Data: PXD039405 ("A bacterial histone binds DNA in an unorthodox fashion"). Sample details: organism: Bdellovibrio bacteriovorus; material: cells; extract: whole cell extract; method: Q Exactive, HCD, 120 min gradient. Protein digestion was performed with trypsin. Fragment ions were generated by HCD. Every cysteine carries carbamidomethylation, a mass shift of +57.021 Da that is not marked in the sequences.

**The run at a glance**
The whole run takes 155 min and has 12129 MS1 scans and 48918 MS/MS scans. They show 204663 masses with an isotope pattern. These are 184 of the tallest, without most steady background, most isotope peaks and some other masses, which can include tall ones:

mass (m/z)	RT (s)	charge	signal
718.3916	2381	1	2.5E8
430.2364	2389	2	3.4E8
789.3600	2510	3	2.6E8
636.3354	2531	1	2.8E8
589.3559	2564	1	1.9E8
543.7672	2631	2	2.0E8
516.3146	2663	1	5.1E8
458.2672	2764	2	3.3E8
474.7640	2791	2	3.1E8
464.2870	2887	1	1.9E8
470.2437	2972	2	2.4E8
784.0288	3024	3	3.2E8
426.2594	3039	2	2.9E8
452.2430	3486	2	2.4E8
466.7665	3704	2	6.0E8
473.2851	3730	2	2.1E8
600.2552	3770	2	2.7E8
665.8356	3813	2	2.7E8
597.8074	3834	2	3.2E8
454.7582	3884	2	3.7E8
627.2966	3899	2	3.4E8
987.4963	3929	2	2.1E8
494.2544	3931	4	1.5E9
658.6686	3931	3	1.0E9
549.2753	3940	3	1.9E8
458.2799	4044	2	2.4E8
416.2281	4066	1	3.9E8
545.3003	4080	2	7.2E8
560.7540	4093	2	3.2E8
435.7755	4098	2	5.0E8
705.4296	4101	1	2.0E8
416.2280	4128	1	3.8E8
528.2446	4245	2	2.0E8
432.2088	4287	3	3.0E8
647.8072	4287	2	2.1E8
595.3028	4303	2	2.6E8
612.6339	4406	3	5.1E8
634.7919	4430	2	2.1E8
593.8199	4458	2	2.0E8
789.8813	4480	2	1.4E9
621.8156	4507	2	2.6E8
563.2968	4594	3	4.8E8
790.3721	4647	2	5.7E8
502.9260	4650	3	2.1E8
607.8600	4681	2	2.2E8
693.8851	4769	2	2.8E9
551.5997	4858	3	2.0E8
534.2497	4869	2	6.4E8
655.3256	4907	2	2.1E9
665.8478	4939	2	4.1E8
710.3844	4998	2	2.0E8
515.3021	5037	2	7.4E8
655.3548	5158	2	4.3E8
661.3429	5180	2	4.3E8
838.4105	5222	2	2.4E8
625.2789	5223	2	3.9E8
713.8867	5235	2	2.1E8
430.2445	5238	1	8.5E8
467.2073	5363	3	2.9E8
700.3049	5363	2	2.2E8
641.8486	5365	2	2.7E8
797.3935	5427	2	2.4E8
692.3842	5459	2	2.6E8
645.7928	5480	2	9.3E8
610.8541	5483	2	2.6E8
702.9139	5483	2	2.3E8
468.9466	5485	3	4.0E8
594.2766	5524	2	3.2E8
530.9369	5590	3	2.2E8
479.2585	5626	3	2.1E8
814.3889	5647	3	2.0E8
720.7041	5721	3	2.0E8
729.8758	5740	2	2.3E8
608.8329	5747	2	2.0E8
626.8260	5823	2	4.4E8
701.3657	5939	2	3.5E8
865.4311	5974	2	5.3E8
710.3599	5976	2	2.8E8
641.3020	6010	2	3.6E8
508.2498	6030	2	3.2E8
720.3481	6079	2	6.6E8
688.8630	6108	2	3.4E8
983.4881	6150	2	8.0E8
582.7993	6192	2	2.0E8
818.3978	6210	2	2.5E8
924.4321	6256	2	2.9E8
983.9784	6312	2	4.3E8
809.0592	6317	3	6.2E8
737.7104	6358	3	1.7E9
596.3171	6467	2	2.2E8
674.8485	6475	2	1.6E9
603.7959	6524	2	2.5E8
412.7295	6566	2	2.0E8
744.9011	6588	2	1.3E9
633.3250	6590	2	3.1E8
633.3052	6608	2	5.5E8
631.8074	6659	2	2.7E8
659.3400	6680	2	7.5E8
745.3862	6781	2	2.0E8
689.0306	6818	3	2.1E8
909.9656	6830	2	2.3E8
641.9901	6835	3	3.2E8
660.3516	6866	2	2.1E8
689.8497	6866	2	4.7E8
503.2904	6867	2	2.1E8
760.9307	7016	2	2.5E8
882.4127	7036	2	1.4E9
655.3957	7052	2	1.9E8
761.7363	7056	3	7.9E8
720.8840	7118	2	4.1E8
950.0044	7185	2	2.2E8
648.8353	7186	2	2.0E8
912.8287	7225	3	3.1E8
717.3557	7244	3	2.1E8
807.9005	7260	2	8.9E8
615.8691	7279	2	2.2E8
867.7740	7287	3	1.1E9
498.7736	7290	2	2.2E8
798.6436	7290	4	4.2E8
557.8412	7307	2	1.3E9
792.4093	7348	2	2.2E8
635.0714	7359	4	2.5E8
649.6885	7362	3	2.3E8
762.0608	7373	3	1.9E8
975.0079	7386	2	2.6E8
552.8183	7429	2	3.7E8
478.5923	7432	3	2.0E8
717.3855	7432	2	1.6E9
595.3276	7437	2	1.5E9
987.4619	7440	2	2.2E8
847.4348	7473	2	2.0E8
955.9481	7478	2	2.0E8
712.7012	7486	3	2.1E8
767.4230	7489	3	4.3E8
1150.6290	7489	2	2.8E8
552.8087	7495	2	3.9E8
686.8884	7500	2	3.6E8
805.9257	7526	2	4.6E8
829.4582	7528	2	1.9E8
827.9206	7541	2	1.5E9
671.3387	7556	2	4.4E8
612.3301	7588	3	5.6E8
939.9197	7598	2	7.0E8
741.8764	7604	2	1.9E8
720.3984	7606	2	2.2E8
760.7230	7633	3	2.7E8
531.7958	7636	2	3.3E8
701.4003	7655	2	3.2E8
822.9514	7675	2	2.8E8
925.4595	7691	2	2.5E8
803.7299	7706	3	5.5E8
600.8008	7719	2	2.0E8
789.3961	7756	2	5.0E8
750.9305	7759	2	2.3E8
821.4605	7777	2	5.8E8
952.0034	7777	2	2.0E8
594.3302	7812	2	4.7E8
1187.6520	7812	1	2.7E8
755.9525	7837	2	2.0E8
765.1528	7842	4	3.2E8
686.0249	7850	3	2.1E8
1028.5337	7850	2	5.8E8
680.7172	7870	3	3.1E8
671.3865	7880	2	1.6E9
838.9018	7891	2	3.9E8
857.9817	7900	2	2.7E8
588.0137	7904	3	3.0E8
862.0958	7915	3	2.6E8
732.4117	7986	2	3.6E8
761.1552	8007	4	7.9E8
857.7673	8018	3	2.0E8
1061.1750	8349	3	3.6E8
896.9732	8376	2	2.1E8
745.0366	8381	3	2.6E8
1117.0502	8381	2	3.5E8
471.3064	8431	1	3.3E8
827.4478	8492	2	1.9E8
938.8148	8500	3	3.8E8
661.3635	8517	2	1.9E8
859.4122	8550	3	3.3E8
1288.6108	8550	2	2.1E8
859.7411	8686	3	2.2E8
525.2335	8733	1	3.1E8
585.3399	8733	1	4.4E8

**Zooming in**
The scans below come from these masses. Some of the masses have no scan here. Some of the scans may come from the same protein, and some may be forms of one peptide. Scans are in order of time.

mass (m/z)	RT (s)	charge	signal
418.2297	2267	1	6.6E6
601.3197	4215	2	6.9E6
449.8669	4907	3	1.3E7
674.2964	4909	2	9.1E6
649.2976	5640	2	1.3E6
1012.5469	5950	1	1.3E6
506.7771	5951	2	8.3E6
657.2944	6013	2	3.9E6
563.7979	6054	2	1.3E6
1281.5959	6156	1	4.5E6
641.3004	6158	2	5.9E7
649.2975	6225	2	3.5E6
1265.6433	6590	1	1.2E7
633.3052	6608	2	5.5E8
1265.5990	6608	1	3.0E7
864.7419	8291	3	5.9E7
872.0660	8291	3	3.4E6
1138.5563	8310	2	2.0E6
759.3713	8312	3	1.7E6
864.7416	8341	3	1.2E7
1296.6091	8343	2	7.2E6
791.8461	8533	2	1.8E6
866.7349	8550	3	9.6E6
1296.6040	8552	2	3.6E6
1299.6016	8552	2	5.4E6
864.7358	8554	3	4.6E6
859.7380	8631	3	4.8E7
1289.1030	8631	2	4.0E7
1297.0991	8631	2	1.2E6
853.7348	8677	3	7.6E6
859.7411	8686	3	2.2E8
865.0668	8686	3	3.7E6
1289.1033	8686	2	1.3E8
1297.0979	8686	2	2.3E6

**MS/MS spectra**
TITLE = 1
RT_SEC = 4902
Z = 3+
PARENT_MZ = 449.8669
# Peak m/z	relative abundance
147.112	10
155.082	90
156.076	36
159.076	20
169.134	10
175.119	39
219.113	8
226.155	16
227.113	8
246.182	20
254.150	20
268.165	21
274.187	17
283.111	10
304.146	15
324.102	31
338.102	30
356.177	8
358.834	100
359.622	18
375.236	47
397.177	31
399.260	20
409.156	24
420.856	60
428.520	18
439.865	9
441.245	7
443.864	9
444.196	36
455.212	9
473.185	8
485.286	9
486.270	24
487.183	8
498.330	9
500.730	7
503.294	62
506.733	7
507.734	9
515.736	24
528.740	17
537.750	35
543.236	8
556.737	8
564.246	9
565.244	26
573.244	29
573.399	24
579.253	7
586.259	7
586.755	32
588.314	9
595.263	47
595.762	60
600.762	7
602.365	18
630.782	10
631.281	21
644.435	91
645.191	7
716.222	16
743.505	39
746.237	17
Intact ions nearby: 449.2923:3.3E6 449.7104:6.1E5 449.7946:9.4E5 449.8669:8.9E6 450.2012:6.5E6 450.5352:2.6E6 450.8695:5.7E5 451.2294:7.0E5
Peak assignments: 159.08 = b2 | 175.12 = y1 | 274.19 = y2 | 338.10 = int(E[Cation:Ca]AV) | 358.83 = y9+++ | 375.24 = y3 | 397.18 = y10+++ | 420.86 = y11+++ | 443.86 = p-H2O+++ | 444.20 = p-NH3+++ | 455.21 = y8-H2O++ | 485.29 = y4-H2O | 486.27 = y4-NH3 | 503.29 = y4 | 528.74 = y9-H2O++ | 537.75 = y9++ | 586.26 = y10-H2O++ | 586.76 = y10-NH3++ | 595.26 = y10++ | 595.76 = y10++ 13C | 602.37 = y5 | 630.78 = y11++ | 746.24 = b7
Peptide: SADFSEAVQTVR and a calcium ion in place of two protons (+37.947 Da), position not fixed by the fragments (90%)
From: Major outer membrane protein (Bd0427, Q6MQN4)

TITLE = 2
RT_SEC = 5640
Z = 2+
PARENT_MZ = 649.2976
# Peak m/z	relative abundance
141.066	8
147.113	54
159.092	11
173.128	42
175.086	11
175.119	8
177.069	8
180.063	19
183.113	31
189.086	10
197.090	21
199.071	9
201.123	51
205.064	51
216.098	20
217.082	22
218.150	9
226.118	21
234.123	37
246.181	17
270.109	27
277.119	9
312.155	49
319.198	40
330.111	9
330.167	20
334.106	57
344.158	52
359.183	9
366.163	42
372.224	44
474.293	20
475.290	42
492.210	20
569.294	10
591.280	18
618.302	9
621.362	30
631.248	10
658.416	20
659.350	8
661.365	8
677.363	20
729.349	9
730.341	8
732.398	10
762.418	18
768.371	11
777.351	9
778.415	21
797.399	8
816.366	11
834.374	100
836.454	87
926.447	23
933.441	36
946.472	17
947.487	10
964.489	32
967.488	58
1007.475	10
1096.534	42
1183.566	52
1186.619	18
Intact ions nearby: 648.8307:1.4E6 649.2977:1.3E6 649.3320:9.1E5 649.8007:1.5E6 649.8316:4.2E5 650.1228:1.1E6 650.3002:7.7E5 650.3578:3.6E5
Peak assignments: 141.07 = b2-CH4SO | 147.11 = y1 | 159.09 = imm. W | 177.07 = a2 | 201.12 = y2-NH3 | 205.06 = b2 | 218.15 = y2 | 270.11 = b3-CH4SO | 319.20 = y3 | 334.11 = b3 | 475.29 = y5 | 659.35 = y6-H2O | 677.36 = y6 | 778.42 = y7 | 946.47 = y8-H2O | 964.49 = y8
Peptide: M[Oxidation]GEWTW[Oxidation]GVTAK (65%) or M[Oxidation]GEW[Oxidation]TWGVTAK (10%)
The fragments leave the site open.
From: Major outer membrane protein (Bd0427, Q6MQN4), if the peptide is right

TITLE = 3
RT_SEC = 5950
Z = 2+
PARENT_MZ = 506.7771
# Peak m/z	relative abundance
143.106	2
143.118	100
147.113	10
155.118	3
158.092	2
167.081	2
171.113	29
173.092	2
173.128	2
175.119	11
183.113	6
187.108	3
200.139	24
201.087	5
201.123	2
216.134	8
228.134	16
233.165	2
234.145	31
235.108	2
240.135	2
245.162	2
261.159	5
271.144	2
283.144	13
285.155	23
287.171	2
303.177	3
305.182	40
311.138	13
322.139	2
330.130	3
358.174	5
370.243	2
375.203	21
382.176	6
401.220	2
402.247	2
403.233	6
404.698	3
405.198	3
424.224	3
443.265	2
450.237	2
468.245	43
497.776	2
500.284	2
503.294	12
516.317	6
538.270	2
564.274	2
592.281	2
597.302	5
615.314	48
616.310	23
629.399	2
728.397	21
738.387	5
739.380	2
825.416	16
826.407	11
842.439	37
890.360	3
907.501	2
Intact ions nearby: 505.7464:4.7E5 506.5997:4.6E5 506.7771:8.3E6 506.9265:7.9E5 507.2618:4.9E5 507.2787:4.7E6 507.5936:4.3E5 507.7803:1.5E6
Peak assignments: 143.12 = a2 | 147.11 = y1 | 171.11 = b2 | 200.14 = int(LN-CO) | 216.13 = y2-H2O | 228.13 = int(LN) | 233.17 = int(LF-CO) | 234.15 = y2 | 235.11 = int(YA) | 261.16 = int(LF) | 283.14 = int(FY-CO) | 285.16 = b3 | 287.17 = y3-H2O | 305.18 = y3 | 311.14 = int(FY) | 322.14 = int(YAS) | 375.20 = int(NLF) | 382.18 = int(FYA) | 424.22 = int(LFY) | 450.24 = y4-H2O | 468.25 = y4 | 497.78 = p-H2O++ | 538.27 = int(NLFY) | 597.30 = y5-H2O | 615.31 = y5 | 728.40 = y6 | 825.42 = y7-NH3 | 842.44 = y7
Peptide: GLNLFYASK (99%)
From: Major outer membrane protein (Bd0427, Q6MQN4)

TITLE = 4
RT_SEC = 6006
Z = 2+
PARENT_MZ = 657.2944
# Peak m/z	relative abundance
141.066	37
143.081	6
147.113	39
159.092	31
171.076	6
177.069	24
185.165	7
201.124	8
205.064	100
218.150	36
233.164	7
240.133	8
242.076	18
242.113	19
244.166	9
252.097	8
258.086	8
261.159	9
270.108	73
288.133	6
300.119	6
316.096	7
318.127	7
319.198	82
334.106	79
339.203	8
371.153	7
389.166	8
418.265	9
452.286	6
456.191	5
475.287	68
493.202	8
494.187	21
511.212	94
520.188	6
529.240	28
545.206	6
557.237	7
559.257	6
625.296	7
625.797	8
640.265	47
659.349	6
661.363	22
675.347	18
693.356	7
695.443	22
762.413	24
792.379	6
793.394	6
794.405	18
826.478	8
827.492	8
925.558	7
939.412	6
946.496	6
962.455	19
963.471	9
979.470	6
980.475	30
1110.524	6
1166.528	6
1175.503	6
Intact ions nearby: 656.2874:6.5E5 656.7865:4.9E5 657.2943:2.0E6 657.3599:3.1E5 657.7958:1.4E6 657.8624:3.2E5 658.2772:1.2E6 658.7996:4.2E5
Peak assignments: 141.07 = b2-CH4SO | 147.11 = y1 | 159.09 = imm. W | 177.07 = a2 | 201.12 = y2-NH3 | 205.06 = b2 | 218.15 = y2 | 270.11 = b3-CH4SO | 288.13 = int(WT) | 316.10 = b3-H2O | 319.20 = y3 | 334.11 = b3 | 418.27 = y4 | 475.29 = y5 | 520.19 = b4 | 557.24 = b5-CH4SO | 625.30 = p-CH4SO++ | 625.80 = p-CH4SO++ 13C | 675.35 = y6-H2O | 693.36 = y6 | 794.41 = y7 | 980.48 = y8
Peptide: M[Oxidation]GEWTW[Dioxidation]GVTAK (60%) or M[Oxidation]GEW[Dioxidation]TWGVTAK (25%)
The fragments leave the site open.
From: Major outer membrane protein (Bd0427, Q6MQN4)

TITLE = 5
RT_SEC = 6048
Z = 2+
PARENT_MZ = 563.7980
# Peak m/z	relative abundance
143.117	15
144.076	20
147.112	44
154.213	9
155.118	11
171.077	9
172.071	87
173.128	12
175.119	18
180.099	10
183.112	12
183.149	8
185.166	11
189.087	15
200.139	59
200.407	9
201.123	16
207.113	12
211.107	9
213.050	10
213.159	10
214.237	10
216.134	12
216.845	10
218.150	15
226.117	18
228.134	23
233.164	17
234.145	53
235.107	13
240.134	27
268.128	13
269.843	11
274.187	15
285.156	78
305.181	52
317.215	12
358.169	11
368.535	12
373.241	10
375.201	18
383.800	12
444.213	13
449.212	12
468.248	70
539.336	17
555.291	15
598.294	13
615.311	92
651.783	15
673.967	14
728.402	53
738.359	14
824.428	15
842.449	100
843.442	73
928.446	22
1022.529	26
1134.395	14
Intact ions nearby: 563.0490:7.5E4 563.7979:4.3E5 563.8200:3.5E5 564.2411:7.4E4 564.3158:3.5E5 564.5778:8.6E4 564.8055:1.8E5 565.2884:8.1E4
Relative to scan 3, the neutral mass is about 114.04 Da heavier. The peaks in common include that scan's y1, y2, y3, y4, y5, y6 and y7. Shifted by that mass: that scan's b2 to 285.16 (b3 here).
Peak assignments: 144.08 = a2 | 147.11 = y1 | 172.07 = b2 | 200.14 = int(LN-CO) | 207.11 = int(YA-CO) | 216.13 = y2-H2O | 228.13 = int(LN) | 234.15 = y2 | 235.11 = int(YA) | 268.13 = b3-NH3 | 285.16 = b3 | 305.18 = y3 | 375.20 = int(NLF) | 468.25 = y4 | 555.29 = p-NH3++ | 598.29 = y5-NH3 | 615.31 = y5 | 728.40 = y6 | 824.43 = y7-H2O | 842.45 = y7
Peptide: NGLNLFYASK (99%)
From: Major outer membrane protein (Bd0427, Q6MQN4)

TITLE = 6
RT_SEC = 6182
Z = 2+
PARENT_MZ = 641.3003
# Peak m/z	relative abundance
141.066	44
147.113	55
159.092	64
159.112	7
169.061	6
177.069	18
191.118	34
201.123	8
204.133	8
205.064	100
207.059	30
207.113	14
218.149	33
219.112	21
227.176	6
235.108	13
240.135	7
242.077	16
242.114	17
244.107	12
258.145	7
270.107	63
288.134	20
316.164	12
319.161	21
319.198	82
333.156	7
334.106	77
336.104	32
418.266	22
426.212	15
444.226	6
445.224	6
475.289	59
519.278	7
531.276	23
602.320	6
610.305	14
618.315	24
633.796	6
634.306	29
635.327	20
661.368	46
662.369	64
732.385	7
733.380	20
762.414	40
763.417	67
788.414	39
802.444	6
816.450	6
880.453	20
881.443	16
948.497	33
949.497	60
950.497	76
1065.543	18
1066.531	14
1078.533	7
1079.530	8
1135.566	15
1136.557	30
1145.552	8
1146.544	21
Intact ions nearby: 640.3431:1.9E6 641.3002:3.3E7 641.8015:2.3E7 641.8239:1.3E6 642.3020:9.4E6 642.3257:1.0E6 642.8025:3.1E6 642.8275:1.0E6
Peak assignments: 141.07 = b2-CH4SO | 147.11 = y1 | 159.09 = imm. W | 177.07 = a2 | 201.12 = y2-NH3 | 205.06 = b2 | 218.15 = y2 | 240.14 = int(GVT-H2O) | 258.15 = int(GVT) | 270.11 = b3-CH4SO | 319.20 = y3 | 334.11 = b3 | 418.27 = y4 | 444.23 = int(TWGV) | 475.29 = y5 | 661.37 = y6 | 762.41 = y7 | 948.50 = y8
Peptide: M[Oxidation]GEWTWGVTAK (99%)
From: Major outer membrane protein (Bd0427, Q6MQN4)

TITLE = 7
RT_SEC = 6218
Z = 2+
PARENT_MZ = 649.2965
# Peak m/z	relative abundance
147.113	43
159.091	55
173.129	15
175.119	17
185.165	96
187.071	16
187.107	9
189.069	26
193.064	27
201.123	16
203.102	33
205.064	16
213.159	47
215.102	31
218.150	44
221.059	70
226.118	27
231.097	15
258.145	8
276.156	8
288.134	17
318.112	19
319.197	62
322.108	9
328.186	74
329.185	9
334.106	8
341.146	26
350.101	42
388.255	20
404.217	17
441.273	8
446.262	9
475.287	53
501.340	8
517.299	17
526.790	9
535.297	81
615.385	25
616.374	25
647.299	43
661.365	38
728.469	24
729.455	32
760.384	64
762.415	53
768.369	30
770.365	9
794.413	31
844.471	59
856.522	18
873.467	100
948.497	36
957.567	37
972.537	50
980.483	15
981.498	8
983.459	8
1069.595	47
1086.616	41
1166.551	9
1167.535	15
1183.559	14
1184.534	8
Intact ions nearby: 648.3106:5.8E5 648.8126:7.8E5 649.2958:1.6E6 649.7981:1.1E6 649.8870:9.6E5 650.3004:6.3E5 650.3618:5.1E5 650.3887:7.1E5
Relative to scan 6, this peptide measures about 15.99 Da heavier. Recurring here: scan 6's y1, y2, y3, y5, y6 and y7.
Peak assignments: 147.11 = y1 | 159.09 = imm. W | 189.07 = b2 | 201.12 = y2-NH3 | 218.15 = y2 | 258.15 = int(GVT) | 318.11 = b3 | 319.20 = y3 | 475.29 = y5 | 661.37 = y6 | 762.42 = y7 | 980.48 = y8 | 1166.55 = y10
Peptide: MGEW[Dioxidation]TWGVTAK (75%) or M[Dioxidation]GEWTWGVTAK (10%)
The fragments leave the site open.
From: Major outer membrane protein (Bd0427, Q6MQN4)

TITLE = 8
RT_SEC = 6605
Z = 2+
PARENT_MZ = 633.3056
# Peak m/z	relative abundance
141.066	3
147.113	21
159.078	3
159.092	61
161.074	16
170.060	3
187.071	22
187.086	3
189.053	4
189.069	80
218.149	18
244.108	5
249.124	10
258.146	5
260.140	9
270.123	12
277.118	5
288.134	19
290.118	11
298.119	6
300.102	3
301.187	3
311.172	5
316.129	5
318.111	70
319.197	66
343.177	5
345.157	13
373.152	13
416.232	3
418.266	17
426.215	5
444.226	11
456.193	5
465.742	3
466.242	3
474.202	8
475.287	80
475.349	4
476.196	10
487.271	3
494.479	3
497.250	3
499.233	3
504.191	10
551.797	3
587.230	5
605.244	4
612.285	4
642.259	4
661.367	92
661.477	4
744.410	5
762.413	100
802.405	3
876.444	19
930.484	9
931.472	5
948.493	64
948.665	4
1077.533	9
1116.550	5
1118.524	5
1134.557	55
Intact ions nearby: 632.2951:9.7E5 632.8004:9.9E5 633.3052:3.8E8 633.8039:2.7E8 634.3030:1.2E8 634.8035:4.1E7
Against scan 6, this peptide measures about 15.99 Da lighter. Recurring here: that scan's y1, y2, y3, y4, y5, y6, y7 and y8. Moved by the same mass: scan 6's b2 to 189.07, b3 to 318.11.
Peak assignments: 147.11 = y1 | 159.08 = int(GE-CO) | 159.09 = imm. W | 161.07 = a2 | 187.07 = int(GE) | 189.07 = b2 | 218.15 = y2 | 244.11 = int(WG) | 258.15 = int(GVT) | 260.14 = int(WT-CO) | 270.12 = int(WT-H2O) | 288.13 = int(WT) | 290.12 = a3 | 298.12 = int(EW-H2O) | 300.10 = b3-H2O | 301.19 = y3-H2O | 316.13 = int(EW) | 318.11 = b3 | 319.20 = y3 | 343.18 = int(WGV) | 345.16 = int(TWG) | 373.15 = int(GEW) | 418.27 = y4 | 444.23 = int(TWGV) | 465.74 = y8-H2O++ | 466.24 = y8-NH3++ | 475.29 = y5 | 476.20 = a4 | 504.19 = b4 | 587.23 = b5-H2O | 605.24 = b5 | 661.37 = y6 | 744.41 = y7-H2O | 762.41 = y7 | 930.48 = y8-H2O | 931.47 = y8-NH3 | 948.49 = y8 | 1077.53 = y9 | 1116.55 = y10-H2O | 1134.56 = y10
Peptide: MGEWTWGVTAK (99%)
From: Major outer membrane protein (Bd0427, Q6MQN4)

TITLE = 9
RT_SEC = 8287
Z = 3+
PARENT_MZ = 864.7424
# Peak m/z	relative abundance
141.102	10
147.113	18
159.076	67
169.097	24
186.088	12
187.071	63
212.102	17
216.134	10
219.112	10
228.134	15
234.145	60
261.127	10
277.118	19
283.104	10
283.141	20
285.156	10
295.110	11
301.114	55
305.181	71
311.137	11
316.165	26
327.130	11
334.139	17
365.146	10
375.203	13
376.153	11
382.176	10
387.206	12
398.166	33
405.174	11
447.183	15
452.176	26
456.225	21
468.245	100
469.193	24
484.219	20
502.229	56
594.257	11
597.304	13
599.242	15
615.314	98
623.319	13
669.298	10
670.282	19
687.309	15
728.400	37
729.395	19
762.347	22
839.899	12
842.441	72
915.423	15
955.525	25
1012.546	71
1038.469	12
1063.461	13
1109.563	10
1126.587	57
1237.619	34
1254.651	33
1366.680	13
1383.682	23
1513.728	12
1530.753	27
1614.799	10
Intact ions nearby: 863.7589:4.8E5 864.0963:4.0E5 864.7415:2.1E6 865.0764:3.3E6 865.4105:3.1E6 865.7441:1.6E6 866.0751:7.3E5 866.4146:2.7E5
Compared with scan 5, the neutral mass is about 1465.62 Da heavier. Recurring here: that scan's y1, y2, y3, y4, y5, y6 and y7.
Peak assignments: 141.10 = int(PA-CO) | 147.11 = y1 | 159.08 = a2 | 169.10 = int(PA) | 186.09 = int(AN) | 187.07 = b2 | 212.10 = int(NP) | 216.13 = y2-H2O | 219.11 = int(AF) | 228.13 = int(LN) | 234.15 = y2 | 261.13 = int(LM[Oxidation]) | 277.12 = int(FE) | 283.10 = b3-H2O | 283.14 = int(ANP) | 285.16 = int(NGL) | 295.11 = int(M[Oxidation]F) | 301.11 = b3 | 305.18 = y3 | 311.14 = int(FY) | 316.17 = int(PAF) | 334.14 = int(FAD) | 375.20 = int(NLF) | 376.15 = int(DLM[Oxidation]) | 382.18 = int(FYA) | 387.21 = int(PAFA) | 398.17 = b4 | 405.17 = int(FEQ) | 452.18 = b5-NH3 | 468.25 = y4 | 502.23 = int(PAFAD) | 597.30 = y5-H2O | 599.24 = b6-NH3 | 615.31 = y5 | 669.30 = b7-H2O | 670.28 = b7-NH3 | 687.31 = b7 | 728.40 = y6 | 842.44 = y7 | 915.42 = b9 | 955.53 = y8 | 1012.55 = y9 | 1109.56 = y10-NH3 | 1126.59 = y10 | 1237.62 = y11-NH3 | 1254.65 = y11 | 1383.68 = y12 | 1513.73 = y13-NH3 | 1530.75 = y13
Peptide: DANPAFADLM[Oxidation]FEQNGLNLFYASK (99%)
From: Major outer membrane protein (Bd0427, Q6MQN4)

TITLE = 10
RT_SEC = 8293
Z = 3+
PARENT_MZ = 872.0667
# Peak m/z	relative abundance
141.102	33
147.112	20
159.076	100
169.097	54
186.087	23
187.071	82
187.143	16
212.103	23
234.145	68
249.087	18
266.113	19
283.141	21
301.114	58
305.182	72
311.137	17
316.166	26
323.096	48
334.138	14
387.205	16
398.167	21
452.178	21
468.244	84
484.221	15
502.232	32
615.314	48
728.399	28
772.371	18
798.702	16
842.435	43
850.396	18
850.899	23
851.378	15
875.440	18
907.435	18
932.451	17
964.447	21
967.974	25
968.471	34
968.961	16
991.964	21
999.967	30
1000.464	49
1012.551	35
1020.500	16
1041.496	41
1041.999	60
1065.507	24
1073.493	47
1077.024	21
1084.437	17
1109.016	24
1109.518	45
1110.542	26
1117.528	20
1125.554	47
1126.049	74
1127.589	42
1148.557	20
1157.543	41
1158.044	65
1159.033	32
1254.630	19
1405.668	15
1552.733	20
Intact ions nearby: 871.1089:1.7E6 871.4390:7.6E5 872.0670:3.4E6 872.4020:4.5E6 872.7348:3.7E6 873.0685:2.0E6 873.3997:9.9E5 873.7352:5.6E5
Compared with scan 9, this peptide measures about 21.97 Da heavier. Shared peaks include that scan's y1, y2, y3, y4, y5, y6, y7 and y9. Moved by the same mass: scan 9's y12 to 1405.67, y13 to 1552.73.
Peak assignments: 141.10 = int(PA-CO) | 147.11 = y1 | 159.08 = a2 | 169.10 = int(PA) | 186.09 = int(AN) | 187.07 = b2 | 212.10 = int(NP) | 234.15 = y2 | 283.14 = int(ANP) | 301.11 = b3 | 305.18 = y3 | 311.14 = int(FY) | 316.17 = int(PAF) | 334.14 = int(FAD) | 387.21 = int(PAFA) | 398.17 = b4 | 452.18 = b5-NH3 | 468.24 = y4 | 502.23 = int(PAFAD) | 615.31 = y5 | 728.40 = y6 | 842.44 = y7 | 850.40 = y14++ | 850.90 = y14++ 13C | 932.45 = y16-CH4SO++ | 964.45 = y16++ | 999.97 = y17++ | 1000.46 = y17++ 13C | 1012.55 = y9 | 1041.50 = y18-CH4SO++ | 1042.00 = y18-CH4SO++ 13C | 1073.49 = y18++ | 1077.02 = y19-CH4SO++ | 1109.02 = y19++ | 1109.52 = y19++ 13C | 1157.54 = y20++ | 1158.04 = y20++ 13C | 1405.67 = y12 | 1552.73 = y13
Peptide: DANPAFADLM[Oxidation]FEQNGLNLFYASK plus a sodium ion in place of a proton (+21.982 Da), site not determined (90%)
From: Major outer membrane protein (Bd0427, Q6MQN4)

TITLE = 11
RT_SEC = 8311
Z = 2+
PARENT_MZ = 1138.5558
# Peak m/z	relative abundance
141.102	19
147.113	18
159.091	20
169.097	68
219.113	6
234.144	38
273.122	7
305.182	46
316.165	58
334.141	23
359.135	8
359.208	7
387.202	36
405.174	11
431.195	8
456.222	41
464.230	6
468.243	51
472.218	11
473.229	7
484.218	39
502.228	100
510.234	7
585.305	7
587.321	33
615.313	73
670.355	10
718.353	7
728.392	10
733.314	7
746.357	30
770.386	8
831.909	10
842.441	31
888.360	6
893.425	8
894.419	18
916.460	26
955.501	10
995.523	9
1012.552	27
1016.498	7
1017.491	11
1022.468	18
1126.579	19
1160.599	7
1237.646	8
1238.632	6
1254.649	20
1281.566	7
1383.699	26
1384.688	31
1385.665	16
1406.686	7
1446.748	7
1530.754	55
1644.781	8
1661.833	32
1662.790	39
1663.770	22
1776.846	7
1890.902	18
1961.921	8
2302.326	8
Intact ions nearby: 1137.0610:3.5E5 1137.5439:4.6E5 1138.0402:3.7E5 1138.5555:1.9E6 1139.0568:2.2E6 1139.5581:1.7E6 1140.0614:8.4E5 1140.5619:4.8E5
Relative to scan 5, this peptide measures about 1149.52 Da heavier. The peaks in common include that scan's y1, y2, y3, y4, y6 and y7.
Peak assignments: 141.10 = a2 | 147.11 = y1 | 169.10 = b2 | 219.11 = int(AF) | 234.14 = y2 | 305.18 = y3 | 316.17 = b3 | 334.14 = int(FAD) | 359.21 = a4 | 387.20 = b4 | 405.17 = int(FEQ) | 431.20 = int(ADLM) | 468.24 = y4 | 484.22 = b5-H2O | 502.23 = b5 | 587.32 = a6 | 615.31 = b6 | 728.39 = y6 | 746.36 = b7 | 842.44 = y7 | 893.43 = b8 | 995.52 = y9-NH3 | 1012.55 = y9 | 1022.47 = b9 | 1126.58 = y10 | 1254.65 = y11 | 1383.70 = y12 | 1530.75 = y13 | 1644.78 = b15-NH3
Peptide: PAFADLMFEQNGLNLFYASK (99%)
From: Major outer membrane protein (Bd0427, Q6MQN4)

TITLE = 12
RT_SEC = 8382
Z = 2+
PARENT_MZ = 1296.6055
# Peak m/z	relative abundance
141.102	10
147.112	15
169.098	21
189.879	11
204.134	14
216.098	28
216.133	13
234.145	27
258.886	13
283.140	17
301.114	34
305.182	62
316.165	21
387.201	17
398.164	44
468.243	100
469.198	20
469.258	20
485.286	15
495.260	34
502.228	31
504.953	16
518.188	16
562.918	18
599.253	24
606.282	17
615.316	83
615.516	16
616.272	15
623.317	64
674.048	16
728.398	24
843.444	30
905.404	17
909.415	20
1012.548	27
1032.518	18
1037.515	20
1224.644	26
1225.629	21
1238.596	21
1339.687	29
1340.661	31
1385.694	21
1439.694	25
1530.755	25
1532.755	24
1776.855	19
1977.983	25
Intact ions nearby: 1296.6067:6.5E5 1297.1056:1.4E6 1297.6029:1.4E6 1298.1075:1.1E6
The same neutral mass as scan 9, in a different charge state, but 2 min later. The peaks in common include scan 9's y1, y2, y3, y4, y5, y6, y9 and y13.
Peak assignments: 141.10 = int(PA-CO) | 147.11 = y1 | 169.10 = int(PA) | 216.13 = y2-H2O | 234.15 = y2 | 283.14 = int(ANP) | 301.11 = b3 | 305.18 = y3 | 316.17 = int(PAF) | 387.20 = int(PAFA) | 398.16 = b4 | 468.24 = y4 | 469.20 = b5 | 495.26 = int(LFYA) | 502.23 = int(PAFAD) | 599.25 = b6-NH3 | 615.32 = y5 | 616.27 = b6 | 728.40 = y6 | 1012.55 = y9 | 1530.76 = y13
Peptide: DANPAFADLM[Oxidation]FEQNGLNLFYASK (99%)
From: Major outer membrane protein (Bd0427, Q6MQN4)

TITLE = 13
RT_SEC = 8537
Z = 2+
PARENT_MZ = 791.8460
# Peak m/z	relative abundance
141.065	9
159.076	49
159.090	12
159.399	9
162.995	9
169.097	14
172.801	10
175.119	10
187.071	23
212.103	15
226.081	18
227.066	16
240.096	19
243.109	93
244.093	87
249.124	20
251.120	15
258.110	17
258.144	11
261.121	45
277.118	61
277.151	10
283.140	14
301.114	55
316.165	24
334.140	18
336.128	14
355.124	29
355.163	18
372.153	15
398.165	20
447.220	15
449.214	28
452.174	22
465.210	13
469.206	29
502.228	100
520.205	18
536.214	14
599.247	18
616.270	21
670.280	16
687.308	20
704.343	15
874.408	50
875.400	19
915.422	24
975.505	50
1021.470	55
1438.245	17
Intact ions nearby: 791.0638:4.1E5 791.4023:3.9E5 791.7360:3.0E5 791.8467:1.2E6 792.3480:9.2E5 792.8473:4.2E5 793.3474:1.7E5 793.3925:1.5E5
Relative to scan 12, this peptide measures about 1009.52 Da lighter. The peaks in common include that scan's b3, b4, b5 and b6.
Peak assignments: 159.08 = a2 | 187.07 = b2 | 243.11 = y2-H2O | 244.09 = y2-NH3 | 261.12 = y2 | 283.14 = int(ANP) | 301.11 = b3 | 316.17 = int(PAF) | 334.14 = int(FAD) | 372.15 = y3-H2O | 398.17 = b4 | 447.22 = int(FADL) | 452.17 = b5-NH3 | 469.21 = b5 | 502.23 = int(PAFAD) | 520.21 = y4-NH3 | 536.21 = int(MFEQ) | 599.25 = b6-NH3 | 616.27 = b6 | 670.28 = b7-NH3 | 687.31 = b7 | 915.42 = b9
Peptide: DANPAFADLMFEQN (99%)
From: Major outer membrane protein (Bd0427, Q6MQN4)

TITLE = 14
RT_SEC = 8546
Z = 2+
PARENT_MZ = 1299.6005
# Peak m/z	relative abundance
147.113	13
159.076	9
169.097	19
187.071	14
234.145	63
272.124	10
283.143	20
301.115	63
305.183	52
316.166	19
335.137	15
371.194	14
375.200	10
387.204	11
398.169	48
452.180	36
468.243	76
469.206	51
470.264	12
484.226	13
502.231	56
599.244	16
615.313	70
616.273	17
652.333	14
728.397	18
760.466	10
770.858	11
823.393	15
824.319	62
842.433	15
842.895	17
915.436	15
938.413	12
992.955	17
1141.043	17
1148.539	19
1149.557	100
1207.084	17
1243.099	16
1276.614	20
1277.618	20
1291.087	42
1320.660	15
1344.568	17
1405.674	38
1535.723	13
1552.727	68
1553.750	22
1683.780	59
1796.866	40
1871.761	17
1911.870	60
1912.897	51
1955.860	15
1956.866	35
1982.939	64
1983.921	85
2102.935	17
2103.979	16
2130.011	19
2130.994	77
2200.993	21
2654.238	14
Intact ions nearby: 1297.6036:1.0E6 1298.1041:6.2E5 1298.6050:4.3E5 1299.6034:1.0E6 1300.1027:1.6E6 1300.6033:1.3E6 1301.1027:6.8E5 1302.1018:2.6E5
Compared with scan 10, this peptide measures about 15.99 Da lighter. Recurring here: that scan's y2, y3, y4, y5, y6, y7, y12 and y13. Shifted by that mass, divided by the ion's charge: that scan's y20++ to 1149.56.
Peak assignments: 147.11 = y1 | 159.08 = a2 | 169.10 = int(PA) | 187.07 = b2 | 234.15 = y2 | 283.14 = int(ANP) | 301.12 = b3 | 305.18 = y3 | 316.17 = int(PAF) | 375.20 = int(NLF) | 387.20 = int(PAFA) | 398.17 = b4 | 452.18 = b5-NH3 | 468.24 = y4 | 469.21 = b5 | 502.23 = int(PAFAD) | 599.24 = b6-NH3 | 615.31 = y5 | 616.27 = b6 | 728.40 = y6 | 842.43 = y7 | 915.44 = b9 | 1141.04 = y20-NH3++ | 1149.56 = y20++ | 1291.09 = p-NH3++ | 1344.57 = b12 | 1405.67 = y12 | 1535.72 = y13-NH3 | 1552.73 = y13 | 1683.78 = y14 | 1796.87 = y15 | 1911.87 = y16 | 1982.94 = y17 | 1983.92 = b18 | 2130.01 = y18 | 2130.99 = b19 | 2200.99 = y19
Peptide: DANPAFADLMFEQNGLNLFYASK, carrying a sodium ion in place of a proton (+21.982 Da) at an undetermined site (90%)
From: Major outer membrane protein (Bd0427, Q6MQN4)

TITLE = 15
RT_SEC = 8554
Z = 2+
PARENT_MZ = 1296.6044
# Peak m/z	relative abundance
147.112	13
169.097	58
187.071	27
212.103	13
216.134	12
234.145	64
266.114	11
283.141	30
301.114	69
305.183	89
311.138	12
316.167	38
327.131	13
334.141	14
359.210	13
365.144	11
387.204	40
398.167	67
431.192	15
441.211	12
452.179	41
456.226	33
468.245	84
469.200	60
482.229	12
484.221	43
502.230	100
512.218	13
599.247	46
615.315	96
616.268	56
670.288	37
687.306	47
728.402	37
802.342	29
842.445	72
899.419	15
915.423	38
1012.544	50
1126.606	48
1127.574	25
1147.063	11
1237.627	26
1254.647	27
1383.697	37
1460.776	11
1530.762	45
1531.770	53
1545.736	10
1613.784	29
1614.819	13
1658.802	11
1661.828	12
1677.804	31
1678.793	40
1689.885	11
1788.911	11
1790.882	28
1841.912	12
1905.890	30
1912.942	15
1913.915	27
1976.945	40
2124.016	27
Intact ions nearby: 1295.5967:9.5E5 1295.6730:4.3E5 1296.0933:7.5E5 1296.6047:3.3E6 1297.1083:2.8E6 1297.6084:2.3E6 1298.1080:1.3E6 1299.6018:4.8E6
Same precursor as scan 12, but 3 min later. Shared peaks include that scan's y1, y2, y3, y4, y5, y6, y9 and y13.
Peak assignments: 147.11 = y1 | 169.10 = int(PA) | 187.07 = b2 | 212.10 = int(NP) | 216.13 = y2-H2O | 234.15 = y2 | 283.14 = int(ANP) | 301.11 = b3 | 305.18 = y3 | 311.14 = int(FY) | 316.17 = int(PAF) | 334.14 = int(FAD) | 387.20 = int(PAFA) | 398.17 = b4 | 441.21 = a5 | 452.18 = b5-NH3 | 468.25 = y4 | 469.20 = b5 | 502.23 = int(PAFAD) | 599.25 = b6-NH3 | 615.32 = y5 | 616.27 = b6 | 670.29 = b7-NH3 | 687.31 = b7 | 728.40 = y6 | 802.34 = b8 | 842.45 = y7 | 915.42 = b9 | 1012.54 = y9 | 1126.61 = y10 | 1237.63 = y11-NH3 | 1254.65 = y11 | 1383.70 = y12 | 1530.76 = y13 | 1531.77 = y13 13C | 1677.80 = y14 | 1678.79 = y14 13C | 1790.88 = y15 | 1841.91 = y16-CH4SO | 1905.89 = y16 | 1912.94 = y17-CH4SO | 1913.92 = b18-CH4SO | 1976.95 = y17 | 2124.02 = y18
Peptide: DANPAFADLM[Oxidation]FEQNGLNLFYASK (99%)
From: Major outer membrane protein (Bd0427, Q6MQN4)

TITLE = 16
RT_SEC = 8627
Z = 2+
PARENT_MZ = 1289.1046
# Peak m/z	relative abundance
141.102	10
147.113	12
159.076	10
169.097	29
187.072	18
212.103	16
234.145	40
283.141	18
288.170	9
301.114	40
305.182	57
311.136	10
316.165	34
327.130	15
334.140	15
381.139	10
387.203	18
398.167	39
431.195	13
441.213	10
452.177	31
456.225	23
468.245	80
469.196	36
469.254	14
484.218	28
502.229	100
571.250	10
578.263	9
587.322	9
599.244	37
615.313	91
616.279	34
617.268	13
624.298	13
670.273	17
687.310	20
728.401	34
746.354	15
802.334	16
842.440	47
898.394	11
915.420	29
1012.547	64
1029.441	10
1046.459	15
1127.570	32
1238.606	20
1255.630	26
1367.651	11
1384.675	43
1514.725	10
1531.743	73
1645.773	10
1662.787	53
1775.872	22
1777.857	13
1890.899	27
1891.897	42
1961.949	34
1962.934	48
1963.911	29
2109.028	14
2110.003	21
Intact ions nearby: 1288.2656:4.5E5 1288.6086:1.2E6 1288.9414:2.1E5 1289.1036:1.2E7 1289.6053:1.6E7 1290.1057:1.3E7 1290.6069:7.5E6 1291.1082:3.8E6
Against scan 15, the neutral mass is about 15.00 Da lighter. The peaks in common include scan 15's y1, y2, y3, y4, y5, y6, y7 and y9. Moved by the same mass: that scan's y14 to 1662.79, y15 to 1775.87, y16 to 1890.90.
Peak assignments: 141.10 = int(PA-CO) | 147.11 = y1 | 159.08 = a2 | 169.10 = int(PA) | 187.07 = b2 | 212.10 = int(NP) | 234.15 = y2 | 283.14 = int(ANP) | 301.11 = b3 | 305.18 = y3 | 316.17 = int(PAF) | 334.14 = int(FAD) | 381.14 = b4-NH3 | 387.20 = int(PAFA) | 398.17 = b4 | 431.20 = int(ADLM) | 452.18 = b5-NH3 | 468.25 = y4 | 502.23 = int(PAFAD) | 599.24 = b6-NH3 | 615.31 = y5 | 616.28 = b6 | 687.31 = b7 | 728.40 = y6 | 802.33 = b8 | 842.44 = y7 | 898.39 = b9-NH3 | 915.42 = b9 | 1012.55 = y9 | 1029.44 = b10-NH3 | 1046.46 = b10 | 1127.57 = y10 | 1238.61 = y11-NH3 | 1255.63 = y11 | 1367.65 = y12-NH3 | 1384.68 = y12 | 1514.73 = y13-NH3 | 1531.74 = y13 | 1662.79 = y14 | 1775.87 = y15 | 1890.90 = y16 | 1891.90 = y16 13C
Peptide: DANPAFADLMFEQN[Deamidated]GLNLFYASK (99%)
From: Major outer membrane protein (Bd0427, Q6MQN4)

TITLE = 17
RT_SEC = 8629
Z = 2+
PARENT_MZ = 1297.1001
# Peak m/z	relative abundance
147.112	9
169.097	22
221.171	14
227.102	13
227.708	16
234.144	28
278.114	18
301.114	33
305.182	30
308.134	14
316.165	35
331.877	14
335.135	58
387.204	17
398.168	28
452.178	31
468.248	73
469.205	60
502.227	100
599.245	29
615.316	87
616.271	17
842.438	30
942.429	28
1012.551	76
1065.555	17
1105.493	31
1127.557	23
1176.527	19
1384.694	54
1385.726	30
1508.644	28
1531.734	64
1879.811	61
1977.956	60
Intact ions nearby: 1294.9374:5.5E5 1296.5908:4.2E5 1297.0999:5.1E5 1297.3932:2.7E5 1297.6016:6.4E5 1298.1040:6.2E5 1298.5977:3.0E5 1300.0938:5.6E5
Compared with scan 9, this peptide measures about 0.98 Da heavier. Recurring here: that scan's b4, y1, y2, y3, y4, y5, y7 and y9. Shifted by that mass: scan 9's y10 to 1127.56, y13 to 1531.73.
Peak assignments: 147.11 = y1 | 169.10 = int(PA) | 234.14 = y2 | 301.11 = b3 | 305.18 = y3 | 316.17 = int(PAF) | 387.20 = int(PAFA) | 398.17 = b4 | 452.18 = b5-NH3 | 468.25 = y4 | 469.21 = b5 | 502.23 = int(PAFAD) | 599.25 = b6-NH3 | 615.32 = y5 | 616.27 = b6 | 842.44 = y7 | 1012.55 = y9 | 1127.56 = y10 | 1384.69 = y12 | 1531.73 = y13 | 1977.96 = y17
Peptide: DANPAFADLM[Oxidation]FEQN[Deamidated]GLNLFYASK (98%)
From: Major outer membrane protein (Bd0427, Q6MQN4)

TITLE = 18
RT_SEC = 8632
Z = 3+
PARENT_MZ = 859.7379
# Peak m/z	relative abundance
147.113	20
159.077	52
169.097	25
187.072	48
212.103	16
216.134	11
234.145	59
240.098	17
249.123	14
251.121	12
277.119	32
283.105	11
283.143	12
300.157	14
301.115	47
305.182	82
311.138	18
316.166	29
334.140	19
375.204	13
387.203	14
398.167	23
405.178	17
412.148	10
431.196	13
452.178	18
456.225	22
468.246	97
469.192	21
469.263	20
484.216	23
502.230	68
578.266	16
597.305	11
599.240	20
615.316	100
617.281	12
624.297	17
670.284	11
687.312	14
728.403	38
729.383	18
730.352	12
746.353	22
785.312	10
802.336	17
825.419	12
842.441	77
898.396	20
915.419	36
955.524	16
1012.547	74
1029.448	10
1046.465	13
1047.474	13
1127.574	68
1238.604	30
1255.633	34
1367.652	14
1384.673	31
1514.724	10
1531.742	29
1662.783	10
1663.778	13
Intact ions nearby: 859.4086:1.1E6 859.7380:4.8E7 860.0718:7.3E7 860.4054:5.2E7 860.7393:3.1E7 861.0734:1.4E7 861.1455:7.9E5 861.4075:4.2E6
Same neutral mass as scan 16, in a different charge state and at about the same time. Recurring here: scan 16's y6, y7, y9, y10, y11, y12, y13 and y14.
Peak assignments: 147.11 = y1 | 159.08 = a2 | 169.10 = int(PA) | 187.07 = b2 | 212.10 = int(NP) | 216.13 = y2-H2O | 234.15 = y2 | 249.12 = int(FE-CO) | 277.12 = int(FE) | 283.11 = b3-H2O | 283.14 = int(ANP) | 300.16 = int(ADL) | 301.12 = b3 | 305.18 = y3 | 311.14 = int(FY) | 316.17 = int(PAF) | 334.14 = int(FAD) | 375.20 = int(NLF) | 387.20 = int(PAFA) | 398.17 = b4 | 405.18 = int(FEQ) | 431.20 = int(ADLM) | 452.18 = b5-NH3 | 468.25 = y4 | 469.26 = y8-H2O++ | 502.23 = int(PAFAD) | 597.31 = y5-H2O | 599.24 = b6-NH3 | 615.32 = y5 | 670.28 = b7-NH3 | 687.31 = b7 | 728.40 = y6 | 785.31 = b8-NH3 | 802.34 = b8 | 825.42 = y7-NH3 | 842.44 = y7 | 898.40 = b9-NH3 | 915.42 = b9 | 955.52 = y8 | 1012.55 = y9 | 1046.47 = b10 | 1047.47 = b10 13C | 1127.57 = y10 | 1238.60 = y11-NH3 | 1255.63 = y11 | 1367.65 = y12-NH3 | 1384.67 = y12 | 1514.72 = y13-NH3 | 1531.74 = y13 | 1662.78 = y14 | 1663.78 = y14 13C
Peptide: DANPAFADLMFEQN[Deamidated]GLNLFYASK (99%)
From: Major outer membrane protein (Bd0427, Q6MQN4)

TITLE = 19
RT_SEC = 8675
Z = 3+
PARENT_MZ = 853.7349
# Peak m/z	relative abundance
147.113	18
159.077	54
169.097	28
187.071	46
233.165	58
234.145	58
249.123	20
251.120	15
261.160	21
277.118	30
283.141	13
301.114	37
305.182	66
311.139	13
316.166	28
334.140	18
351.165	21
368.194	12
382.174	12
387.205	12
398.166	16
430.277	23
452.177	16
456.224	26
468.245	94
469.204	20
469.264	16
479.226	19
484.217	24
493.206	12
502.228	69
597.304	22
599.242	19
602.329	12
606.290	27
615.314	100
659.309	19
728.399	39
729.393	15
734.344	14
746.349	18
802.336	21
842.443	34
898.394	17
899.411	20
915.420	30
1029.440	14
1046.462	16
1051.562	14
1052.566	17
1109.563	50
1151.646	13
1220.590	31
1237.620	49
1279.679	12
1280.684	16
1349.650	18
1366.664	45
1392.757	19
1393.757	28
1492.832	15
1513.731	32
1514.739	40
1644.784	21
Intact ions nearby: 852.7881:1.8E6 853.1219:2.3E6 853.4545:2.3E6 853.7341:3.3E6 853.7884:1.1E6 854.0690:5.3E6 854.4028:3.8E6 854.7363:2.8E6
Relative to scan 18, the neutral mass is about 18.01 Da lighter. Shared peaks include scan 18's b10, y1, y2, y3, y4, y5, y6 and y7. Moved by the same mass: that scan's y10 to 1109.56, y11 to 1237.62, y12 to 1366.66, y13 to 1513.73, y14 to 1644.78.
Peak assignments: 147.11 = y1 | 159.08 = a2 | 169.10 = int(PA) | 187.07 = b2 | 233.17 = int(LF-CO) | 234.15 = y2 | 249.12 = int(FE-CO) | 261.16 = int(LF) | 277.12 = int(FE) | 283.14 = int(ANP) | 301.11 = b3 | 305.18 = y3 | 311.14 = int(FY) | 316.17 = int(PAF) | 334.14 = int(FAD) | 382.17 = int(FYA) | 387.21 = int(PAFA) | 398.17 = b4 | 452.18 = b5-NH3 | 468.25 = y4 | 469.20 = b5 | 469.26 = y8-H2O++ | 502.23 = int(PAFAD) | 597.30 = y5-H2O | 599.24 = b6-NH3 | 615.31 = y5 | 728.40 = y6 | 802.34 = b8 | 842.44 = y7 | 898.39 = b9-NH3 | 915.42 = b9 | 1029.44 = b10-NH3 | 1046.46 = b10 | 1109.56 = y10 | 1220.59 = y11-NH3 | 1237.62 = y11 | 1366.66 = y12 | 1513.73 = y13 | 1514.74 = y13 13C | 1644.78 = y14
Peptide: DANPAFADLMFEQN[Ammonia-loss]GLNLFYASK (70%)
From: Major outer membrane protein (Bd0427, Q6MQN4), if the peptide is right

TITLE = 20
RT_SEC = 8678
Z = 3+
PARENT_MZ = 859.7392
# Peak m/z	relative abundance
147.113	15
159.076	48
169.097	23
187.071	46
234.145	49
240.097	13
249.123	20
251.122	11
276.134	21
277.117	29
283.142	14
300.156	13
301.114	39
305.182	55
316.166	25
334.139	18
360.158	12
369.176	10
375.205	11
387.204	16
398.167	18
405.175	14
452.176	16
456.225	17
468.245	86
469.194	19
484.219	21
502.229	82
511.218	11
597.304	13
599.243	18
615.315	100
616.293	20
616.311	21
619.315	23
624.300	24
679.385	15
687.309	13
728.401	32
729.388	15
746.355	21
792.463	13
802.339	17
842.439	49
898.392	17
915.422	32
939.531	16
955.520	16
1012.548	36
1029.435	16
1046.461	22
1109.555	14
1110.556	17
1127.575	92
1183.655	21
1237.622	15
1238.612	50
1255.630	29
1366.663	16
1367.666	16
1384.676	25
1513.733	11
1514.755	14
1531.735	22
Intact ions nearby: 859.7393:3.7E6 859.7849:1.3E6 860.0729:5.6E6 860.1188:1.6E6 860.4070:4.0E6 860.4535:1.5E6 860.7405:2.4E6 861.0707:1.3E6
The same neutral mass as scan 16, in a different charge state. Recurring here: that scan's y5, y6, y7, y9, y10, y11, y12 and y13.
Peak assignments: 147.11 = y1 | 159.08 = a2 | 169.10 = int(PA) | 187.07 = b2 | 234.15 = y2 | 249.12 = int(FE-CO) | 277.12 = int(FE) | 283.14 = int(ANP) | 300.16 = int(ADL) | 301.11 = b3 | 305.18 = y3 | 316.17 = int(PAF) | 334.14 = int(FAD) | 360.16 = int(DLM) | 375.21 = int(NLF) | 387.20 = int(PAFA) | 398.17 = b4 | 405.18 = int(FEQ) | 452.18 = b5-NH3 | 468.25 = y4 | 502.23 = int(PAFAD) | 597.30 = y5-H2O | 599.24 = b6-NH3 | 615.32 = y5 | 619.32 = y11-H2O++ | 687.31 = b7 | 728.40 = y6 | 802.34 = b8 | 842.44 = y7 | 898.39 = b9-NH3 | 915.42 = b9 | 955.52 = y8 | 1012.55 = y9 | 1029.44 = b10-NH3 | 1046.46 = b10 | 1109.56 = y10-H2O | 1110.56 = y10-NH3 | 1127.58 = y10 | 1237.62 = y11-H2O | 1238.61 = y11-NH3 | 1255.63 = y11 | 1366.66 = y12-H2O | 1367.67 = y12-H2O 13C | 1384.68 = y12 | 1513.73 = y13-H2O | 1531.74 = y13
Peptide: DANPAFADLMFEQN[Deamidated]GLNLFYASK (99%)
From: Major outer membrane protein (Bd0427, Q6MQN4)

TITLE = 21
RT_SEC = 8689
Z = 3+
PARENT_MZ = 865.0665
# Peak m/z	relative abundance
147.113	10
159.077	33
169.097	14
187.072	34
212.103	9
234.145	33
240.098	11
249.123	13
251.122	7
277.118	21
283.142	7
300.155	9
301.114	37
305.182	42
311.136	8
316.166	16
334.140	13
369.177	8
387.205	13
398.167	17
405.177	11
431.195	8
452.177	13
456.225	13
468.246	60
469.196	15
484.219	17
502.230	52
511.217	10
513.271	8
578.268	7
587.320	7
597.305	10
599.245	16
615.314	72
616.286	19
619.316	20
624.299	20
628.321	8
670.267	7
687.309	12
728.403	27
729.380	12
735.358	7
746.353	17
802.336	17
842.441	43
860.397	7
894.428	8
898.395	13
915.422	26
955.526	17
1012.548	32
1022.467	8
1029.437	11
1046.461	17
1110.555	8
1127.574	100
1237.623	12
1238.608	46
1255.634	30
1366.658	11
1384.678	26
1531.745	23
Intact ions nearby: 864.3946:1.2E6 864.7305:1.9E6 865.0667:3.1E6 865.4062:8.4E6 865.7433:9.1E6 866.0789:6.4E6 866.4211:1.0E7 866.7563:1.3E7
The same neutral mass as scan 17, at another charge. Shared peaks include scan 17's y3, y4, y5, y7, y9, y10, y12 and y13.
Peak assignments: 147.11 = y1 | 159.08 = a2 | 169.10 = int(PA) | 187.07 = b2 | 212.10 = int(NP) | 234.15 = y2 | 249.12 = int(FE-CO) | 277.12 = int(FE) | 283.14 = int(ANP) | 300.16 = int(ADL) | 301.11 = b3 | 305.18 = y3 | 316.17 = int(PAF) | 334.14 = int(FAD) | 387.21 = int(PAFA) | 398.17 = b4 | 405.18 = int(FEQ) | 452.18 = b5-NH3 | 468.25 = y4 | 502.23 = int(PAFAD) | 597.31 = y5-H2O | 599.25 = b6-NH3 | 615.31 = y5 | 619.32 = y11-H2O++ | 628.32 = y11++ | 687.31 = b7 | 728.40 = y6 | 802.34 = b8 | 842.44 = y7 | 898.40 = b9-NH3 | 915.42 = b9 | 955.53 = y8 | 1012.55 = y9 | 1110.56 = y10-NH3 | 1127.57 = y10 | 1237.62 = y11-H2O | 1238.61 = y11-NH3 | 1255.63 = y11 | 1366.66 = y12-H2O | 1384.68 = y12 | 1531.75 = y13
Peptide: DANPAFADLM[Oxidation]FEQN[Deamidated]GLNLFYASK (99%)
From: Major outer membrane protein (Bd0427, Q6MQN4)

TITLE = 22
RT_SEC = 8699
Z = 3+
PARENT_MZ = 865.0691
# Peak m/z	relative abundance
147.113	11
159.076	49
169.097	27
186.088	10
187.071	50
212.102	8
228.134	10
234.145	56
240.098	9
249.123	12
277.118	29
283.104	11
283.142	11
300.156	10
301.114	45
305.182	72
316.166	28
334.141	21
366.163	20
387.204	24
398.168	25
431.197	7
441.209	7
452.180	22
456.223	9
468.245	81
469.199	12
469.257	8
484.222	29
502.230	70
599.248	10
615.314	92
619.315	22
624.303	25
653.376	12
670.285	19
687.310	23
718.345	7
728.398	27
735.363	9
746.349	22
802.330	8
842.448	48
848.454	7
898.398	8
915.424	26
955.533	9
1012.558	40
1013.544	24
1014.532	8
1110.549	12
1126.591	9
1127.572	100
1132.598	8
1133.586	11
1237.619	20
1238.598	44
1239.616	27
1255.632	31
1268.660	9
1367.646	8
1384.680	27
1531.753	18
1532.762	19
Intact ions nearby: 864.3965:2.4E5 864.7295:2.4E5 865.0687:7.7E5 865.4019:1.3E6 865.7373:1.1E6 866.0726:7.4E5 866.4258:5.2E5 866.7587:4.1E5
The same neutral mass as scan 17, at another charge. Shared peaks include scan 17's y3, y4, y5, y7, y9, y10, y12 and y13.
Peak assignments: 147.11 = y1 | 159.08 = a2 | 169.10 = int(PA) | 186.09 = int(AN) | 187.07 = b2 | 212.10 = int(NP) | 228.13 = int(LN) | 234.15 = y2 | 249.12 = int(FE-CO) | 277.12 = int(FE) | 283.10 = b3-H2O | 283.14 = int(ANP) | 300.16 = int(ADL) | 301.11 = b3 | 305.18 = y3 | 316.17 = int(PAF) | 334.14 = int(FAD) | 387.20 = int(PAFA) | 398.17 = b4 | 441.21 = a5 | 452.18 = b5-NH3 | 468.25 = y4 | 469.20 = b5 | 469.26 = y8-H2O++ | 502.23 = int(PAFAD) | 599.25 = b6-NH3 | 615.31 = y5 | 619.32 = y11-H2O++ | 670.29 = b7-NH3 | 687.31 = b7 | 728.40 = y6 | 802.33 = b8 | 842.45 = y7 | 898.40 = b9-NH3 | 915.42 = b9 | 955.53 = y8 | 1012.56 = y9 | 1110.55 = y10-NH3 | 1127.57 = y10 | 1237.62 = y11-H2O | 1238.60 = y11-NH3 | 1255.63 = y11 | 1367.65 = y12-NH3 | 1384.68 = y12 | 1531.75 = y13 | 1532.76 = y13 13C
Peptide: DANPAFADLM[Oxidation]FEQN[Deamidated]GLNLFYASK (98%)
From: Major outer membrane protein (Bd0427, Q6MQN4)

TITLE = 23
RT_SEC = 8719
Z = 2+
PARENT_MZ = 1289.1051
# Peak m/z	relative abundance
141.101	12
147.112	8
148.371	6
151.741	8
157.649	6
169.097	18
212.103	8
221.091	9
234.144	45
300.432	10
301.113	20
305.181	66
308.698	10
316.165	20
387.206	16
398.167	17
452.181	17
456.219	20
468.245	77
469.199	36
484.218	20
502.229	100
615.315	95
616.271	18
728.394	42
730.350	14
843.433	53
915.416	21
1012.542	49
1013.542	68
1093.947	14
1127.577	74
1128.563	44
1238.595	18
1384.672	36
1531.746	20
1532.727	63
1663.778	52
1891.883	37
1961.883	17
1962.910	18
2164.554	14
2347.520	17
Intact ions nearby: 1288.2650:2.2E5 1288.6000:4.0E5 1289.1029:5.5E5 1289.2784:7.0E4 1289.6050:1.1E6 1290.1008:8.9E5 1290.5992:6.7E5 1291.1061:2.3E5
Same neutral mass as scan 20, in a different charge state. A modification may sit on another residue here, which would move the fragments between the two sites. The peaks in common include scan 20's y2, y3, y4, y5, y6, y10, y12 and y13.
Peak assignments: 141.10 = int(PA-CO) | 147.11 = y1 | 169.10 = int(PA) | 212.10 = int(NP) | 234.14 = y2 | 301.11 = b3 | 305.18 = y3 | 316.17 = int(PAF) | 398.17 = b4 | 452.18 = b5-NH3 | 468.25 = y4 | 469.20 = b5 | 502.23 = int(PAFAD) | 615.32 = y5 | 616.27 = b6 | 728.39 = y6 | 843.43 = y7 | 915.42 = b9 | 1013.54 = y9 | 1127.58 = y10 | 1238.60 = y11-NH3 | 1384.67 = y12 | 1531.75 = y13 | 1962.91 = b18
Peptide: DANPAFADLMFEQNGLN[Deamidated]LFYASK (60%) or DANPAFADLMFEQN[Deamidated]GLNLFYASK (40%)
The fragments leave the site open.
From: Major outer membrane protein (Bd0427, Q6MQN4)

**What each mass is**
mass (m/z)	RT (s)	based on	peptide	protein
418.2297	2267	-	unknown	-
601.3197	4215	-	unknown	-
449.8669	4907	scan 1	SADFSEAVQTVR with a calcium ion in place of two protons (+37.947 Da); the site is not settled	Major outer membrane protein (Q6MQN4)
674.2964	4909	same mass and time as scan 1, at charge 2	SADFSEAVQTVR and a calcium ion in place of two protons (+37.947 Da), position not fixed by the fragments	Major outer membrane protein (Q6MQN4)
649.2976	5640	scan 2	M[Oxidation]GEWTW[Oxidation]GVTAK (uncertain)	Major outer membrane protein (Q6MQN4), if the peptide is right
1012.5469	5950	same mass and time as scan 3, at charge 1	GLNLFYASK	Major outer membrane protein (Q6MQN4)
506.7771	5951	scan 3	GLNLFYASK	Major outer membrane protein (Q6MQN4)
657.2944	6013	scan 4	M[Oxidation]GEWTW[Dioxidation]GVTAK (site uncertain)	Major outer membrane protein (Q6MQN4)
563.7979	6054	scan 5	NGLNLFYASK	Major outer membrane protein (Q6MQN4)
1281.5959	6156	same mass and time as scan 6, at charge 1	M[Oxidation]GEWTWGVTAK	Major outer membrane protein (Q6MQN4)
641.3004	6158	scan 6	M[Oxidation]GEWTWGVTAK	Major outer membrane protein (Q6MQN4)
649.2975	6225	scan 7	MGEW[Dioxidation]TWGVTAK (site uncertain)	Major outer membrane protein (Q6MQN4)
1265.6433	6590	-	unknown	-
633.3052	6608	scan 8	MGEWTWGVTAK	Major outer membrane protein (Q6MQN4)
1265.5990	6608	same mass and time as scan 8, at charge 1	MGEWTWGVTAK	Major outer membrane protein (Q6MQN4)
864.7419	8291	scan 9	DANPAFADLM[Oxidation]FEQNGLNLFYASK	Major outer membrane protein (Q6MQN4)
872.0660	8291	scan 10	DANPAFADLM[Oxidation]FEQNGLNLFYASK with a sodium ion in place of a proton (+21.982 Da); the site is not settled	Major outer membrane protein (Q6MQN4)
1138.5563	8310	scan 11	PAFADLMFEQNGLNLFYASK	Major outer membrane protein (Q6MQN4)
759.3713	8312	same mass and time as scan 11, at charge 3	PAFADLMFEQNGLNLFYASK	Major outer membrane protein (Q6MQN4)
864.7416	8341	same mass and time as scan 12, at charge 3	DANPAFADLM[Oxidation]FEQNGLNLFYASK	Major outer membrane protein (Q6MQN4)
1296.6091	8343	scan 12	DANPAFADLM[Oxidation]FEQNGLNLFYASK	Major outer membrane protein (Q6MQN4)
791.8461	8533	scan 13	DANPAFADLMFEQN	Major outer membrane protein (Q6MQN4)
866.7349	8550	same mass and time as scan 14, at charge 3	DANPAFADLMFEQNGLNLFYASK, carrying a sodium ion in place of a proton (+21.982 Da) at an undetermined site	Major outer membrane protein (Q6MQN4)
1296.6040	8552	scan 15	DANPAFADLM[Oxidation]FEQNGLNLFYASK	Major outer membrane protein (Q6MQN4)
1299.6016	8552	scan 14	DANPAFADLMFEQNGLNLFYASK with a sodium ion in place of a proton (+21.982 Da) (unlocalised)	Major outer membrane protein (Q6MQN4)
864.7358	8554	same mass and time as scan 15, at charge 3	DANPAFADLM[Oxidation]FEQNGLNLFYASK	Major outer membrane protein (Q6MQN4)
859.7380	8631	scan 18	DANPAFADLMFEQN[Deamidated]GLNLFYASK	Major outer membrane protein (Q6MQN4)
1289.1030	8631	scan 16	DANPAFADLMFEQN[Deamidated]GLNLFYASK	Major outer membrane protein (Q6MQN4)
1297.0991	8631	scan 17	DANPAFADLM[Oxidation]FEQN[Deamidated]GLNLFYASK	Major outer membrane protein (Q6MQN4)
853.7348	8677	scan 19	DANPAFADLMFEQN[Ammonia-loss]GLNLFYASK (uncertain)	Major outer membrane protein (Q6MQN4), if the peptide is right
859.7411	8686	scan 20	DANPAFADLMFEQN[Deamidated]GLNLFYASK	Major outer membrane protein (Q6MQN4)
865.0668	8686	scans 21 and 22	DANPAFADLM[Oxidation]FEQN[Deamidated]GLNLFYASK	Major outer membrane protein (Q6MQN4)
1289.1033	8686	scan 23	DANPAFADLMFEQNGLN[Deamidated]LFYASK (site uncertain)	Major outer membrane protein (Q6MQN4)
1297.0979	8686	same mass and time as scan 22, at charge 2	DANPAFADLM[Oxidation]FEQN[Deamidated]GLNLFYASK	Major outer membrane protein (Q6MQN4)

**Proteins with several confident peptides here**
- Scans 1, 3, 4, 5, 6, 7, 8, 9, 10, 11, 12, 13, 14, 15, 16, 17, 18, 20, 21, 22 and 23: 7 peptides of Major outer membrane protein (Bd0427, Q6MQN4). These scans cover residues 90-135 of its 353 residues. Scans 2 and 19 may belong here too.